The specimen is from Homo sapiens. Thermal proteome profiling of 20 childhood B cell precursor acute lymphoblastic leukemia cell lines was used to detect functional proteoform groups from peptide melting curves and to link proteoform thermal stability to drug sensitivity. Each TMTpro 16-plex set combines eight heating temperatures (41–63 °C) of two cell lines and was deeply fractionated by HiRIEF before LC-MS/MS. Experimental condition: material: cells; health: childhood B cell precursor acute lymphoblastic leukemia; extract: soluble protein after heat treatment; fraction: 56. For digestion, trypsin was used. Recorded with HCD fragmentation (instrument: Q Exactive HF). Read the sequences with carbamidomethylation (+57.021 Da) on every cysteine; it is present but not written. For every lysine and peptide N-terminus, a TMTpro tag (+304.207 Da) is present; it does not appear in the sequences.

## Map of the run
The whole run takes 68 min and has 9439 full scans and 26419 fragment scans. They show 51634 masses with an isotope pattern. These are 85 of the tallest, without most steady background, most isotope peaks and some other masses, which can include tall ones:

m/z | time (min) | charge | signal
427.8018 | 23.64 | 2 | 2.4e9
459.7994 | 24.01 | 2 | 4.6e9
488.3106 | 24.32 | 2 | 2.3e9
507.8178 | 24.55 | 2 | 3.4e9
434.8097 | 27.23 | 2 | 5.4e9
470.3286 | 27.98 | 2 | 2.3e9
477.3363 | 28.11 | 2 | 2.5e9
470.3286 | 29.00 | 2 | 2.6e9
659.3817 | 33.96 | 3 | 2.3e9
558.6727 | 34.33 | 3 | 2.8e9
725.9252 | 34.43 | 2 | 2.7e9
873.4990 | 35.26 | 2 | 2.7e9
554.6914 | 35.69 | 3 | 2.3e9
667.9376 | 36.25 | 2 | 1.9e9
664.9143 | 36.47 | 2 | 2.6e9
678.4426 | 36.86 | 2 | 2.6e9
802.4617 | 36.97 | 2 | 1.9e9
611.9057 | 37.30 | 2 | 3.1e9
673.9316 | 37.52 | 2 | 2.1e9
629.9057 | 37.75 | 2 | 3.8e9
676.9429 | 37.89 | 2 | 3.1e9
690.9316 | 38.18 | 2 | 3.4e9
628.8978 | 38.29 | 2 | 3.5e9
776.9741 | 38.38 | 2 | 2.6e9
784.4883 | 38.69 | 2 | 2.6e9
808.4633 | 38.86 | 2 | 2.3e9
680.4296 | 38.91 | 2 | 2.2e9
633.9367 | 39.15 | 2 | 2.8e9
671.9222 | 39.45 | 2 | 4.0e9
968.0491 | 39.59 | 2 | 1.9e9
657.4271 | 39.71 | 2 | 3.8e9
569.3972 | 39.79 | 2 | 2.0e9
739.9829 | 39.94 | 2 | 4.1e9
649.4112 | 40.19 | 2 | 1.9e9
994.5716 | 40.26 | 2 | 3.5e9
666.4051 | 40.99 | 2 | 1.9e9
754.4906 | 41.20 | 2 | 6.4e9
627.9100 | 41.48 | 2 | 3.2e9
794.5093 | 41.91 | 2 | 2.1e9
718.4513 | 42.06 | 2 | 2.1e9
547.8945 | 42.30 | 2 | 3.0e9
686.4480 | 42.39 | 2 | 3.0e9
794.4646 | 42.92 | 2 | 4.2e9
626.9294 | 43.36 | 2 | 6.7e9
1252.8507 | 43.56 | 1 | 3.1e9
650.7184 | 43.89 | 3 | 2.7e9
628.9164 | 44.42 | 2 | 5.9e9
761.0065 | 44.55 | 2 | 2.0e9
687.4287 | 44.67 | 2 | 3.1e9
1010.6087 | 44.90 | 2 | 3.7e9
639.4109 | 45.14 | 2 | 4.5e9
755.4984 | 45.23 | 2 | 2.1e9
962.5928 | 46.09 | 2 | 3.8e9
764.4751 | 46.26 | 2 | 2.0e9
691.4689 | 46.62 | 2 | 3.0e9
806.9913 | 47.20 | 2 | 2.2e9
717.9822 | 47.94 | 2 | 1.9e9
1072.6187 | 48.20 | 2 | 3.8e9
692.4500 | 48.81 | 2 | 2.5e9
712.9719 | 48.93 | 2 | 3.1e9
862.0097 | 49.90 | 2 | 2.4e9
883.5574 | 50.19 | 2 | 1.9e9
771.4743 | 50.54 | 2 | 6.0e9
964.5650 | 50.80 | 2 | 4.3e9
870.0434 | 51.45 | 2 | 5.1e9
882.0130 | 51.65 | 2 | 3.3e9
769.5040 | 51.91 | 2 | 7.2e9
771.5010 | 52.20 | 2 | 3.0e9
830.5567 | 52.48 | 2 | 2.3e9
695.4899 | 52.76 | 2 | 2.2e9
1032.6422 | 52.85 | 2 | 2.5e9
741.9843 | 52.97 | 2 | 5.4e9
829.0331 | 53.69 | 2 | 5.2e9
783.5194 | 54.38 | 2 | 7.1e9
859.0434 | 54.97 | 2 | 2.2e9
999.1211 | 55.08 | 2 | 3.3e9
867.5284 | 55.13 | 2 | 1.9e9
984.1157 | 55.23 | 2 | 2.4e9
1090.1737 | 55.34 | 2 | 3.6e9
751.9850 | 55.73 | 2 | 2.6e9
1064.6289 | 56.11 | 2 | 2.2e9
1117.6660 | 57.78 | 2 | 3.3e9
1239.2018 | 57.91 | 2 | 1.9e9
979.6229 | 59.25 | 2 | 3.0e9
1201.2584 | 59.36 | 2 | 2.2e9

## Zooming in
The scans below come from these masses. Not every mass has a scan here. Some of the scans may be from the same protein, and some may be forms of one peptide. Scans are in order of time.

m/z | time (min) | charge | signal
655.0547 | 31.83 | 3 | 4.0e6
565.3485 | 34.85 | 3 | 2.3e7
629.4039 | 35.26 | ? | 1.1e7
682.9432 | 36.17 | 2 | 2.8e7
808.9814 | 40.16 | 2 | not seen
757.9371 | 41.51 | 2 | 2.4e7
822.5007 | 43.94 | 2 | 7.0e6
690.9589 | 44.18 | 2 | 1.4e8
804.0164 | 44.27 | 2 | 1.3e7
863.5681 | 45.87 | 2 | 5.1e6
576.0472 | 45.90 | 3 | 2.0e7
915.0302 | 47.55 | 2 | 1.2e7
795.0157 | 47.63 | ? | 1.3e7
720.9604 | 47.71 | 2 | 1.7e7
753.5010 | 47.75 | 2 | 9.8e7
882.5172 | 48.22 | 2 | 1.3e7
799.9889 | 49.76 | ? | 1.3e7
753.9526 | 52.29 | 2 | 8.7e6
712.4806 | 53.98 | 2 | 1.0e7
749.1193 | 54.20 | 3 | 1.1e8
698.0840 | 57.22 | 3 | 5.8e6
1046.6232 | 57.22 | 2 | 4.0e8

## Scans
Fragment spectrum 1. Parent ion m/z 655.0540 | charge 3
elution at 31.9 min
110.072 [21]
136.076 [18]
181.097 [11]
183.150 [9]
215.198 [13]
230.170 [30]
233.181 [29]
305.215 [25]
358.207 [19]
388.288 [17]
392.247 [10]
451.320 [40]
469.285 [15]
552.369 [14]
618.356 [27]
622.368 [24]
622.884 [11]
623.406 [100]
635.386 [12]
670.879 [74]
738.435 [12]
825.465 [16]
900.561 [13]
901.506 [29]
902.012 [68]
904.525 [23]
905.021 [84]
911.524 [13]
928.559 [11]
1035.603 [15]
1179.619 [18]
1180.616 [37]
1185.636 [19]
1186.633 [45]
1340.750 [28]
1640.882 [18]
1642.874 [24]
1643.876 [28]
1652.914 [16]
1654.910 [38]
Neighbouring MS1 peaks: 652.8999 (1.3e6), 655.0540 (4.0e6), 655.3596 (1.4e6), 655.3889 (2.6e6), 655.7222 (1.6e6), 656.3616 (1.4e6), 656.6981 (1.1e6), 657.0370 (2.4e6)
Top candidate: SSRPPVPISN[Deamidated]ATK - 99%
Assignments: tag ion at 305.215; b4-NH3++ at 358.207; b1+ at 392.247; y1+ at 451.320; y2+ at 552.369; b3-NH3+ at 618.356; y3+ at 623.406; b3+ at 635.386; b10++ at 670.879; y4+ at 738.435; y5+ at 825.465; a6+ at 900.561; b6-NH3+ at 911.524; b6+ at 928.559; y7+ at 1035.603; b10+ at 1340.750

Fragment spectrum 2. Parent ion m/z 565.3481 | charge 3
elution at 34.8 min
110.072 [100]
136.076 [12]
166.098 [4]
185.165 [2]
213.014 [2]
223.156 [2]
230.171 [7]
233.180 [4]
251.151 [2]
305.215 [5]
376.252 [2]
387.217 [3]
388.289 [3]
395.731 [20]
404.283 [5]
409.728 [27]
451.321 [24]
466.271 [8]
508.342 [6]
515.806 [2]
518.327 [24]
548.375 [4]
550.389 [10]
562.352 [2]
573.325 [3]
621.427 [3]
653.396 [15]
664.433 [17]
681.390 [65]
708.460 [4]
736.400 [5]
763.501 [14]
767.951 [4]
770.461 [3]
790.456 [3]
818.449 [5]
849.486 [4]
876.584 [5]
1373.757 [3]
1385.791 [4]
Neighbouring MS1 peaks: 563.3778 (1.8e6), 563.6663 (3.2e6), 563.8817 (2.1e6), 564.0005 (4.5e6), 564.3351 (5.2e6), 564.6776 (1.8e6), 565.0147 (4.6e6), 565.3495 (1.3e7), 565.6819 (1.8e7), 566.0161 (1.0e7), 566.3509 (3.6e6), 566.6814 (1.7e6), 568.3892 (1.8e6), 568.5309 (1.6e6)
Top candidate: VNYHLVNVK - 99%
Assignments: Imm-H at 110.072; Imm-Y at 136.076; int HL-CO at 223.156; int HL at 251.151; tag ion at 305.215; b1+ at 404.283; b4++ at 409.728; y1+ at 451.321; b5++ at 466.271; b6++ at 515.806; b2+ at 518.327; y2+ at 550.389; a3+ at 653.396; y3+ at 664.433; b3+ at 681.390; y4+ at 763.501; a4+ at 790.456; b4+ at 818.449; y5+ at 876.584

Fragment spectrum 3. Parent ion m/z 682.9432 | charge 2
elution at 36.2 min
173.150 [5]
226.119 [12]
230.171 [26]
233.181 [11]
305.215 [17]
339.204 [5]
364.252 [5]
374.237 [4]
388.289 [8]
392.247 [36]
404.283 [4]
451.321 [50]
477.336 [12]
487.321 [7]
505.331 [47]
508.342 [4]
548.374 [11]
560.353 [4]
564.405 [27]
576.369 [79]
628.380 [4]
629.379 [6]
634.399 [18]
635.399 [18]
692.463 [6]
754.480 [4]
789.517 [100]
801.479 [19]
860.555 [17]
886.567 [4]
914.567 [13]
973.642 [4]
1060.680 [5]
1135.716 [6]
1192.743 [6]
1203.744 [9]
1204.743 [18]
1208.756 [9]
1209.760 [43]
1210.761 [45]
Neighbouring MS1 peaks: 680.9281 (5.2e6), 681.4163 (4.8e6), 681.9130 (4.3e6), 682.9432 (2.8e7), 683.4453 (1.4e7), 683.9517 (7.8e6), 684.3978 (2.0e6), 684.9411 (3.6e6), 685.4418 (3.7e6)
Top candidate: SLAPQIK - 99%
Assignments: int PQ at 226.119; tag ion at 305.215; int PQI at 339.204; a1+ at 364.252; b1+ at 392.247; y1+ at 451.321; a2+ at 477.336; y6++ at 487.321; b2+ at 505.331; a3+ at 548.374; y2+ at 564.405; b3+ at 576.369; y3+ at 692.463; y4+ at 789.517; b5+ at 801.479; y5+ at 860.555; a6+ at 886.567; b6+ at 914.567; y6+ at 973.642

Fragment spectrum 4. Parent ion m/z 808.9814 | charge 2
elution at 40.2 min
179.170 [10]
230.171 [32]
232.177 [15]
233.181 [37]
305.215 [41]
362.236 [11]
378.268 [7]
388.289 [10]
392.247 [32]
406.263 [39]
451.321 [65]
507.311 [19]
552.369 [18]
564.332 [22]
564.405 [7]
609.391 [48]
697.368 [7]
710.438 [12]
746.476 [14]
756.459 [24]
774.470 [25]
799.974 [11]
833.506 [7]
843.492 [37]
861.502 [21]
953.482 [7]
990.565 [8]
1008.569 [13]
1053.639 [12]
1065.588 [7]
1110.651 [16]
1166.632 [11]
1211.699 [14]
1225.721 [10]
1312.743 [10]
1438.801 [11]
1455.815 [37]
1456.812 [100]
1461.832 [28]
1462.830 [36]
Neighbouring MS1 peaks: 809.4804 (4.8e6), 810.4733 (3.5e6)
Top candidate: TTGPLSFGTK - 90%
Assignments: tag ion at 305.215; a1+ at 378.268; b1+ at 406.263; y1+ at 451.321; b2+ at 507.311; y2+ at 552.369; b3+ at 564.332; y3+ at 609.391; a5+ at 746.476; y4+ at 756.459; b5+ at 774.470; precursor-H2O++ at 799.974; a6+ at 833.506; y5+ at 843.492; b6+ at 861.502; b7-H2O+ at 990.565; b7+ at 1008.569; b8+ at 1065.588; y8+ at 1110.651; b9+ at 1166.632; y9+ at 1211.699

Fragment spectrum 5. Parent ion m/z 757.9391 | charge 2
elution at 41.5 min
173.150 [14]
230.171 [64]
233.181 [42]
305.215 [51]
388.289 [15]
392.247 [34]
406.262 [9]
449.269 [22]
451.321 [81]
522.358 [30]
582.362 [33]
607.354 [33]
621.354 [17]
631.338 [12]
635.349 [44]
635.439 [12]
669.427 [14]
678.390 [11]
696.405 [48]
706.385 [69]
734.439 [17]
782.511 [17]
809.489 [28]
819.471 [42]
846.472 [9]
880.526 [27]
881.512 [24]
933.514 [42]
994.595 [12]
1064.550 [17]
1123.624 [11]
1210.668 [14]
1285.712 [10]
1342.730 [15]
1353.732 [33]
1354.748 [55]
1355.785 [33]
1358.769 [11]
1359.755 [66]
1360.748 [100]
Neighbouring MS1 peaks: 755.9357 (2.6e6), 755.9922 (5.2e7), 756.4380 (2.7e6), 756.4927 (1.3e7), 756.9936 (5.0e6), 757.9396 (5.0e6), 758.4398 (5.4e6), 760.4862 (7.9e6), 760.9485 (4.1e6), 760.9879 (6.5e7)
Top candidate: SGWALNMK - 99%
Assignments: tag ion at 305.215; b1+ at 392.247; b2+ at 449.269; y1+ at 451.321; y2+ at 582.362; a3+ at 607.354; b3+ at 635.349; y3-H2O+ at 678.390; y3+ at 696.405; b4+ at 706.385; y4+ at 809.489; b5+ at 819.471; y5+ at 880.526; b6+ at 933.514; b7+ at 1064.550; y7+ at 1123.624

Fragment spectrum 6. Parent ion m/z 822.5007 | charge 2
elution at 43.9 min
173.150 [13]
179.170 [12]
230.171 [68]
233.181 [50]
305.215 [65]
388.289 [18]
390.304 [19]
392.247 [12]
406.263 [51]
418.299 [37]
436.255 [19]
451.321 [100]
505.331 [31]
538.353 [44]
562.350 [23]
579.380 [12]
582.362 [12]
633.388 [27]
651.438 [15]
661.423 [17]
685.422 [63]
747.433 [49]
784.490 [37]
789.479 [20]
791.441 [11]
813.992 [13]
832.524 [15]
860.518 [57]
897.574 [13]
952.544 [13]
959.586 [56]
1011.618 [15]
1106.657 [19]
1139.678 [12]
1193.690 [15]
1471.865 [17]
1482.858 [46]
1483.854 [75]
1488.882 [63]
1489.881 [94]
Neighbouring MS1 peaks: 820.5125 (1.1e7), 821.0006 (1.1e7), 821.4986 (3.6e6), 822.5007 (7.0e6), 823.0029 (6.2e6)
Top candidate: TVQNLVFSK - 99%
Assignments: tag ion at 305.215; b1+ at 406.263; y1+ at 451.321; b2+ at 505.331; y2+ at 538.353; b3+ at 633.388; y3+ at 685.422; b4+ at 747.433; y4+ at 784.490; precursor-NH3++ at 813.992; a5+ at 832.524; b5+ at 860.518; y5+ at 897.574; b6+ at 959.586; y6+ at 1011.618; b7+ at 1106.657; y7+ at 1139.678; b8+ at 1193.690

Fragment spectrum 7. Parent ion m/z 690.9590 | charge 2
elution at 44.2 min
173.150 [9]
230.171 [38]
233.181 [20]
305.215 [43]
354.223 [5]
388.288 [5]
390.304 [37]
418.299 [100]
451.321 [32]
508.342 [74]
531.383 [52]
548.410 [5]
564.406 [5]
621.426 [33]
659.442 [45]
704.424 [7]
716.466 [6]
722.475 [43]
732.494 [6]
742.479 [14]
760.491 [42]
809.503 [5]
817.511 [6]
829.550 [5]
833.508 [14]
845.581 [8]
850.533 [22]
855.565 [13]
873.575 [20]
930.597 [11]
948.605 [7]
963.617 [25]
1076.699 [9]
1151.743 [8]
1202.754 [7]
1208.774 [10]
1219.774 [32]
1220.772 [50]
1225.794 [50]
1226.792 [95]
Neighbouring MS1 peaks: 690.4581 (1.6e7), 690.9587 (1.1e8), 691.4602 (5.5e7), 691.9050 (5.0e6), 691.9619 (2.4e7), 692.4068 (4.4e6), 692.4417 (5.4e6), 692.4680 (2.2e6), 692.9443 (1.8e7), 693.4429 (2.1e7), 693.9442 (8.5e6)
Top candidate: LLQTIGK - 99%
Assignments: tag ion at 305.215; a1+ at 390.304; b1+ at 418.299; y1+ at 451.321; y2+ at 508.342; b2+ at 531.383; y3+ at 621.426; b3+ at 659.442; y4+ at 722.475; a4+ at 732.494; b4-H2O+ at 742.479; b4+ at 760.491; y5-NH3+ at 833.508; a5+ at 845.581; y5+ at 850.533; b5-H2O+ at 855.565; b5+ at 873.575; b6+ at 930.597; y6+ at 963.617

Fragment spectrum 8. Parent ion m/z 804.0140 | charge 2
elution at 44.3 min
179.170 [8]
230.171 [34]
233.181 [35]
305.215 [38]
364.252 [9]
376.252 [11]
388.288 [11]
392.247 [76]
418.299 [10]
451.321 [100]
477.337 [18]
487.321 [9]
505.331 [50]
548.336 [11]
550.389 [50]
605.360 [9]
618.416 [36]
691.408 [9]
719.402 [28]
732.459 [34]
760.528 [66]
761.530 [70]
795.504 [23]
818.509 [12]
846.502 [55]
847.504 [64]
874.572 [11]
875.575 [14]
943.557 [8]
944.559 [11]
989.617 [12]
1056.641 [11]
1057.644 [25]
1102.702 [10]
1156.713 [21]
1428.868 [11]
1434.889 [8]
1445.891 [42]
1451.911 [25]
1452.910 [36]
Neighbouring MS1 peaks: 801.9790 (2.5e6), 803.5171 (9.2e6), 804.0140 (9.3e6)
Top candidate: SIGERPLVK - 40%; or SIGERPVLK - 35%
Assignments (first sequence): tag ion at 305.215; a1+ at 364.252; b1+ at 392.247; y1+ at 451.321; a2+ at 477.337; b2-H2O+ at 487.321; b2+ at 505.331; y2+ at 550.389; b4+ at 691.408; y4+ at 760.528; precursor-NH3++ at 795.504; b5+ at 847.504; b6+ at 944.559; b7+ at 1057.644; y7+ at 1102.702; b8+ at 1156.713

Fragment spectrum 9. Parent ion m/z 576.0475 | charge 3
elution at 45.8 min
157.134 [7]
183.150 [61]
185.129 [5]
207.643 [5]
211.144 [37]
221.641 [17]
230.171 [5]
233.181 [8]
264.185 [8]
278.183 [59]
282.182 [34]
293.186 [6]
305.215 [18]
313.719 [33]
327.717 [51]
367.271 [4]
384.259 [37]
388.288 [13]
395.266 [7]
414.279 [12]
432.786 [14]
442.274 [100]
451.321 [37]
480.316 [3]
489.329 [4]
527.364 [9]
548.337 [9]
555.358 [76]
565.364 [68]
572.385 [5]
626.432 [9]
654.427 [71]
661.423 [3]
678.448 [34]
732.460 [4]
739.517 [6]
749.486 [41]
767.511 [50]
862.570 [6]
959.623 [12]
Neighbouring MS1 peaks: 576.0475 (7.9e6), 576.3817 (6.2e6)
Top candidate: HLVLPIALNK - 99%
Assignments: int IA-CO at 157.134; int LP-CO at 183.150; int IA at 185.129; int LP at 211.144; b1++ at 221.641; b2++ at 278.183; int PIA at 282.182; tag ion at 305.215; b3++ at 327.717; b4++ at 384.259; int LPIA at 395.266; a1+ at 414.279; b5++ at 432.786; b1+ at 442.274; y1+ at 451.321; y6++ at 480.316; b6++ at 489.329; a2+ at 527.364; y2-NH3+ at 548.337; b2+ at 555.358; y2+ at 565.364; b8-H2O++ at 572.385; a3+ at 626.432; b3+ at 654.427; y3-NH3+ at 661.423; y3+ at 678.448; y4-NH3+ at 732.460; a4+ at 739.517; y4+ at 749.486; b4+ at 767.511; y5+ at 862.570; y6+ at 959.623

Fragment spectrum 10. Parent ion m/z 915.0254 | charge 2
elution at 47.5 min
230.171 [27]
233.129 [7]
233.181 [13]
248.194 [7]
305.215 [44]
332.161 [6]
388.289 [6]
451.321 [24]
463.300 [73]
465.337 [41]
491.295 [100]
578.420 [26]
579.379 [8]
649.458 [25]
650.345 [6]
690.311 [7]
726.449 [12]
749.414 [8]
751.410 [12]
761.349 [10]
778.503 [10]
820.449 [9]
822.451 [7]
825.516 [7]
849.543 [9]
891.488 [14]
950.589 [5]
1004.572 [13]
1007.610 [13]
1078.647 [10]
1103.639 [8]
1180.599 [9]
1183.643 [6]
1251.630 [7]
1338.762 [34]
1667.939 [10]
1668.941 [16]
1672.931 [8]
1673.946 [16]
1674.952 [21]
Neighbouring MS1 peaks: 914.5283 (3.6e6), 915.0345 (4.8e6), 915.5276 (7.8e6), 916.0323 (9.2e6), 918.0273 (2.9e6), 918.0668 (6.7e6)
Top candidate: none found

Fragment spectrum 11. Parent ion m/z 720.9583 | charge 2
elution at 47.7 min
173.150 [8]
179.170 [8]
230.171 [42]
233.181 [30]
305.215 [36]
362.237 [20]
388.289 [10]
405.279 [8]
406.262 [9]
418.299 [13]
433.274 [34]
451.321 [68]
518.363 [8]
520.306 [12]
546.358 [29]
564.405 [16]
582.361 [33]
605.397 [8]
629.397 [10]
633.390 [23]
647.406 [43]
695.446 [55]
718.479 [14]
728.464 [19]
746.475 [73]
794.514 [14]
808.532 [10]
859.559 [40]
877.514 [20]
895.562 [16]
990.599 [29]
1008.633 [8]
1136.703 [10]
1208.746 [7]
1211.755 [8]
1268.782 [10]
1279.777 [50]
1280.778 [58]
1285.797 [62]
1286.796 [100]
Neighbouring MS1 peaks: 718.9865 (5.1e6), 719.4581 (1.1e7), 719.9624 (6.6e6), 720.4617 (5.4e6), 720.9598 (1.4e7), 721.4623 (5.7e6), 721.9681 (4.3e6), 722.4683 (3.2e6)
Top candidate: IQSLMLK - 90%
Assignments: tag ion at 305.215; b1+ at 418.299; y1+ at 451.321; a2+ at 518.363; b2+ at 546.358; y2+ at 564.405; a3+ at 605.397; b3+ at 633.390; y3+ at 695.446; a4+ at 718.479; b4-H2O+ at 728.464; b4+ at 746.475; y4+ at 808.532; b5+ at 877.514; y5+ at 895.562; b6+ at 990.599

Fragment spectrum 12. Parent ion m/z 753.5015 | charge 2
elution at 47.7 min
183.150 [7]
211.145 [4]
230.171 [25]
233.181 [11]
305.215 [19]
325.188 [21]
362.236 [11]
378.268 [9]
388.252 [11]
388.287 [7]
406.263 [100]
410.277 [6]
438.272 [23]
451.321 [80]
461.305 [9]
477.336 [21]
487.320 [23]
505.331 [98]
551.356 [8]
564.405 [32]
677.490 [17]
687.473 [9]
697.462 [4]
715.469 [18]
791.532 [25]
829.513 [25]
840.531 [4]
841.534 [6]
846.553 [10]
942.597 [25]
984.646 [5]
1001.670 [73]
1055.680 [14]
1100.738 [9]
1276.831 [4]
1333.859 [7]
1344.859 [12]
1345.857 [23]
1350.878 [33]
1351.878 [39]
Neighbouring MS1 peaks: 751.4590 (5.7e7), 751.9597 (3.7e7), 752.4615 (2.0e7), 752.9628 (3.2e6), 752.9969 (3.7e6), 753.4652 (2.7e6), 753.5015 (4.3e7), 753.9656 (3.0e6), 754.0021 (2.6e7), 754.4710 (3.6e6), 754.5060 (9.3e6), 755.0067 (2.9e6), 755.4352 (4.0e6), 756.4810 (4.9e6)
Top candidate: TVPINLIK - 99%
Assignments: int PI-CO at 183.150; int PI at 211.145; tag ion at 305.215; int PIN at 325.188; a1+ at 378.268; b1+ at 406.263; int PINL at 438.272; y1+ at 451.321; a2+ at 477.336; b2-H2O+ at 487.320; b2+ at 505.331; int PINLI at 551.356; y2+ at 564.405; y3+ at 677.490; a4+ at 687.473; b4-H2O+ at 697.462; b4+ at 715.469; y4+ at 791.532; b5+ at 829.513; b6+ at 942.597; y6-NH3+ at 984.646; y6+ at 1001.670; b7+ at 1055.680; y7+ at 1100.738

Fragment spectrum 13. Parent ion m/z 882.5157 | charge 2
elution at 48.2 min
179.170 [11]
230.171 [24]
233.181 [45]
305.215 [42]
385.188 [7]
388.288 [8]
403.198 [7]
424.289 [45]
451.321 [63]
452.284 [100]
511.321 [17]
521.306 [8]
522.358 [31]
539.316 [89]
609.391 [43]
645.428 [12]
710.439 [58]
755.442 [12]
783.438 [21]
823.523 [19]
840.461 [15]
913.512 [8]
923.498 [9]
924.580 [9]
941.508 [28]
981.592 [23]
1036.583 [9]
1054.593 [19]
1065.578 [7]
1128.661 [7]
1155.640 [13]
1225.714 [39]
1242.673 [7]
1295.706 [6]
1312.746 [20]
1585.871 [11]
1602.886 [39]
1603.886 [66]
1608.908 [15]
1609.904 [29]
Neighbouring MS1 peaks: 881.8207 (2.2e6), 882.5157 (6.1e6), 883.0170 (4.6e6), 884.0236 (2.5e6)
Top candidate: FSPFGTITSAK - 99%
Assignments: tag ion at 305.215; int PFGT at 403.198; a1+ at 424.289; y1+ at 451.321; b1+ at 452.284; a2+ at 511.321; b2-H2O+ at 521.306; y2+ at 522.358; b2+ at 539.316; y3+ at 609.391; y4+ at 710.439; a4+ at 755.442; b4+ at 783.438; y5+ at 823.523; b5+ at 840.461; a6+ at 913.512; b6-H2O+ at 923.498; y6+ at 924.580; b6+ at 941.508; y7+ at 981.592; b7-H2O+ at 1036.583; b7+ at 1054.593; y8+ at 1128.661; b8+ at 1155.640; y9+ at 1225.714; b9+ at 1242.673; b10-H2O+ at 1295.706; y10+ at 1312.746

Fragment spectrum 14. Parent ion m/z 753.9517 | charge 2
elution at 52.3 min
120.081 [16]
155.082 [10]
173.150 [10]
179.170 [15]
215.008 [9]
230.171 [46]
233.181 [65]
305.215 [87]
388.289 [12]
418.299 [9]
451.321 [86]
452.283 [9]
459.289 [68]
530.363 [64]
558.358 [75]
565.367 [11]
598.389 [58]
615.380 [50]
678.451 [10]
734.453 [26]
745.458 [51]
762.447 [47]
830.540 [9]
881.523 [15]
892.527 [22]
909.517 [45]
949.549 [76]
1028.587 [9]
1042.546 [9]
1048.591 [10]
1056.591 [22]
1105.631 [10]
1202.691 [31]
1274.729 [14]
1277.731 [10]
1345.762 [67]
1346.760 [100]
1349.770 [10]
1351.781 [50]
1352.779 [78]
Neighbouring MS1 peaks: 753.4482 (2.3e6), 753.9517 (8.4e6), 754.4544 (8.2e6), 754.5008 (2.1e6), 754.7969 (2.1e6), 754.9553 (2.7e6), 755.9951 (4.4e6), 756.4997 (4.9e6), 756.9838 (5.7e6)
Top candidate: PGVGFFFK - 99%
Assignments: Imm-F at 120.081; tag ion at 305.215; y1+ at 451.321; b2+ at 459.289; a3+ at 530.363; b3+ at 558.358; y2+ at 598.389; b4+ at 615.380; a5+ at 734.453; y3+ at 745.458; b5+ at 762.447; a6+ at 881.523; y4+ at 892.527; b6+ at 909.517; y5+ at 949.549; a7+ at 1028.587; b7+ at 1056.591; y7+ at 1105.631

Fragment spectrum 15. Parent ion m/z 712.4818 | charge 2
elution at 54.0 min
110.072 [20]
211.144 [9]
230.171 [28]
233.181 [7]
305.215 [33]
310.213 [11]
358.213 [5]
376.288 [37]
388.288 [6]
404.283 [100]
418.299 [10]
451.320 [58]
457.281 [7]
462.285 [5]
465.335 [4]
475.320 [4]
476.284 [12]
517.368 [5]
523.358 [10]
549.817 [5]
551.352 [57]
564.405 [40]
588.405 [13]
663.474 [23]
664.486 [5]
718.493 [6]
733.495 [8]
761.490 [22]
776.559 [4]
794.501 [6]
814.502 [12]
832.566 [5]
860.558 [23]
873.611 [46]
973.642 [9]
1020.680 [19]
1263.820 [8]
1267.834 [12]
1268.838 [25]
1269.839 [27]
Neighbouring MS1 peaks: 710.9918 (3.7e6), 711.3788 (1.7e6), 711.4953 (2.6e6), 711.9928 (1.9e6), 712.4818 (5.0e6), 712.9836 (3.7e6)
Top candidate: VFPLVIK - 99%
Assignments: int PL at 211.144; tag ion at 305.215; int PLV at 310.213; int FPL at 358.213; a1+ at 376.288; b1+ at 404.283; y1+ at 451.320; int FPLV at 457.281; a2+ at 523.358; b2+ at 551.352; y2+ at 564.405; y3+ at 663.474; a4+ at 733.495; b4+ at 761.490; y4+ at 776.559; a5+ at 832.566; b5+ at 860.558; y5+ at 873.611; b6+ at 973.642; y6+ at 1020.680

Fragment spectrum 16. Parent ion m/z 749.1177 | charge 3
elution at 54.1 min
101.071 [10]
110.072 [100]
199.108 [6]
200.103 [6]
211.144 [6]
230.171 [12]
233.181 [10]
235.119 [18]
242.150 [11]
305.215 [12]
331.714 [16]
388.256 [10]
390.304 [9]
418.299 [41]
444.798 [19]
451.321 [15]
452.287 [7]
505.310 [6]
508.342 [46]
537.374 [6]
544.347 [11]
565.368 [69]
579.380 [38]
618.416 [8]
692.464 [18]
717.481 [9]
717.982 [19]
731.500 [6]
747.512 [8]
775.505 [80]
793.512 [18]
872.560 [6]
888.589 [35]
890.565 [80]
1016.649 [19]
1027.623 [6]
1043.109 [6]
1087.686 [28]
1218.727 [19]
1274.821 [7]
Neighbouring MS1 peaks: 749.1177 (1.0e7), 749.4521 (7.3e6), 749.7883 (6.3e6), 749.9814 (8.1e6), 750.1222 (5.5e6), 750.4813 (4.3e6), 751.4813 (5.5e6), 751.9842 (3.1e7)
Top candidate: LFPLIQAMHPTLAGK - 99%
Assignments: Imm-Q at 101.071; Imm-H at 110.072; int PT at 199.108; int QA at 200.103; int PL at 211.144; int HP at 235.119; int IQ at 242.150; tag ion at 305.215; y5-H2O++ at 388.256; a1+ at 390.304; b1+ at 418.299; y1+ at 451.321; int PLIQ at 452.287; y7-H2O++ at 505.310; y2+ at 508.342; a2+ at 537.374; b2+ at 565.368; y3+ at 579.380; y4+ at 692.464; a4+ at 747.512; b4+ at 775.505; y5+ at 793.512; y6-H2O+ at 872.560; b5+ at 888.589; y6+ at 890.565; b6+ at 1016.649; y7+ at 1027.623; b7+ at 1087.686; b8+ at 1218.727

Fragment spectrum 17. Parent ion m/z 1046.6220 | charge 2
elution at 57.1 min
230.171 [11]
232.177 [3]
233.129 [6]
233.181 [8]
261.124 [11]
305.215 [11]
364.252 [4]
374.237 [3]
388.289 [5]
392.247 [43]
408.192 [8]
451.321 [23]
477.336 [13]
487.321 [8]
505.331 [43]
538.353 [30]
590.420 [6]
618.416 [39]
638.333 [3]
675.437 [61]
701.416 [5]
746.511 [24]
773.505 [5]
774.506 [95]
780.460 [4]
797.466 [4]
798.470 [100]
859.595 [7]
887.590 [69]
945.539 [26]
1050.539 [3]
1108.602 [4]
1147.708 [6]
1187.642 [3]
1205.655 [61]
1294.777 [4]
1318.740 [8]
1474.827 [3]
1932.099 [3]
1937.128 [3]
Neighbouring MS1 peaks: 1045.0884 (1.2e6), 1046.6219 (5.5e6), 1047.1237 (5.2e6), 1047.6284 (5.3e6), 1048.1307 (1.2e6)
Top candidate: SIIGVIPYFPYSK - 99%
Assignments: int PY-CO at 233.129; int PY at 261.124; tag ion at 305.215; a1+ at 364.252; b1+ at 392.247; int PYF at 408.192; y1+ at 451.321; a2+ at 477.336; b2-H2O+ at 487.321; b2+ at 505.331; y2+ at 538.353; a3+ at 590.420; b3+ at 618.416; b4+ at 675.437; y3+ at 701.416; a5+ at 746.511; b5+ at 774.506; y4-H2O+ at 780.460; y4+ at 798.470; a6+ at 859.595; b6+ at 887.590; y5+ at 945.539; y6+ at 1108.602; b8+ at 1147.708; y7-H2O+ at 1187.642; y7+ at 1205.655; b9+ at 1294.777; y8+ at 1318.740; y10+ at 1474.827

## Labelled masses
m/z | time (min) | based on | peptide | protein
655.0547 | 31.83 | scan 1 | SSRPPVPISN[Deamidated]ATK | CAMSAP1
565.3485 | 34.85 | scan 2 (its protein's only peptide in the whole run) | VNYHLVNVK | MTHFR (rests on one peptide)
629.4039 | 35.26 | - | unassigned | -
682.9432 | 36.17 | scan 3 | SLAPQIK | ASS1
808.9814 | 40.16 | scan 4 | TTGPLSFGTK | -
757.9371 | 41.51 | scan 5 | SGWALNMK | CSK
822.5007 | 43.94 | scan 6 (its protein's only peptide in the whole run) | TVQNLVFSK | HLCS (rests on one peptide)
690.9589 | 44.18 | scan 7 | LLQTIGK | CSK
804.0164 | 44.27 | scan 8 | SIGERPLVK (only a guess) | -
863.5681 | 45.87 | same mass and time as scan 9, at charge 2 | HLVLPIALNK | INTS14
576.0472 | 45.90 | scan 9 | HLVLPIALNK | INTS14
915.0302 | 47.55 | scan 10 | unassigned | -
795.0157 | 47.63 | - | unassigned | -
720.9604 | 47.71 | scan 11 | IQSLMLK | -
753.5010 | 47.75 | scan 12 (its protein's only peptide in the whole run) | TVPINLIK | GSTZ1 (rests on one peptide)
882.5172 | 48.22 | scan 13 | FSPFGTITSAK | PABPC1 (or a close relative)
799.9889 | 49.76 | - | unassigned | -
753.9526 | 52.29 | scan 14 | PGVGFFFK | CAMSAP1
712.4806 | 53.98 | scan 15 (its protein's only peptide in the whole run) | VFPLVIK | ITGA8 (rests on one peptide)
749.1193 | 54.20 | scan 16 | LFPLIQAMHPTLAGK | PABPC1 (or a close relative)
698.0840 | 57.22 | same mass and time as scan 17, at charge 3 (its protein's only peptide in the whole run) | SIIGVIPYFPYSK | PRPSAP2 (rests on one peptide)
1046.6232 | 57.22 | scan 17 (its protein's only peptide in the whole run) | SIIGVIPYFPYSK | PRPSAP2 (rests on one peptide)

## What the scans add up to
- Scans 1 and 14: 2 peptides of Calmodulin-regulated spectrin-associated protein 1 (CAMSAP1, Q5T5Y3). These scans cover residues 357-369 and 1267-1274 of its 1602 residues.
- Scans 5 and 7: 2 peptides of Tyrosine-protein kinase CSK (CSK, P41240). These scans cover residues 186-193 and 197-203 of its 450 residues.
- Scans 13 and 16: 2 peptides of Polyadenylate-binding protein 1 (PABPC1, P11940). These scans cover residues 314-324 and 566-580 of its 636 residues. Each could also come from a close relative.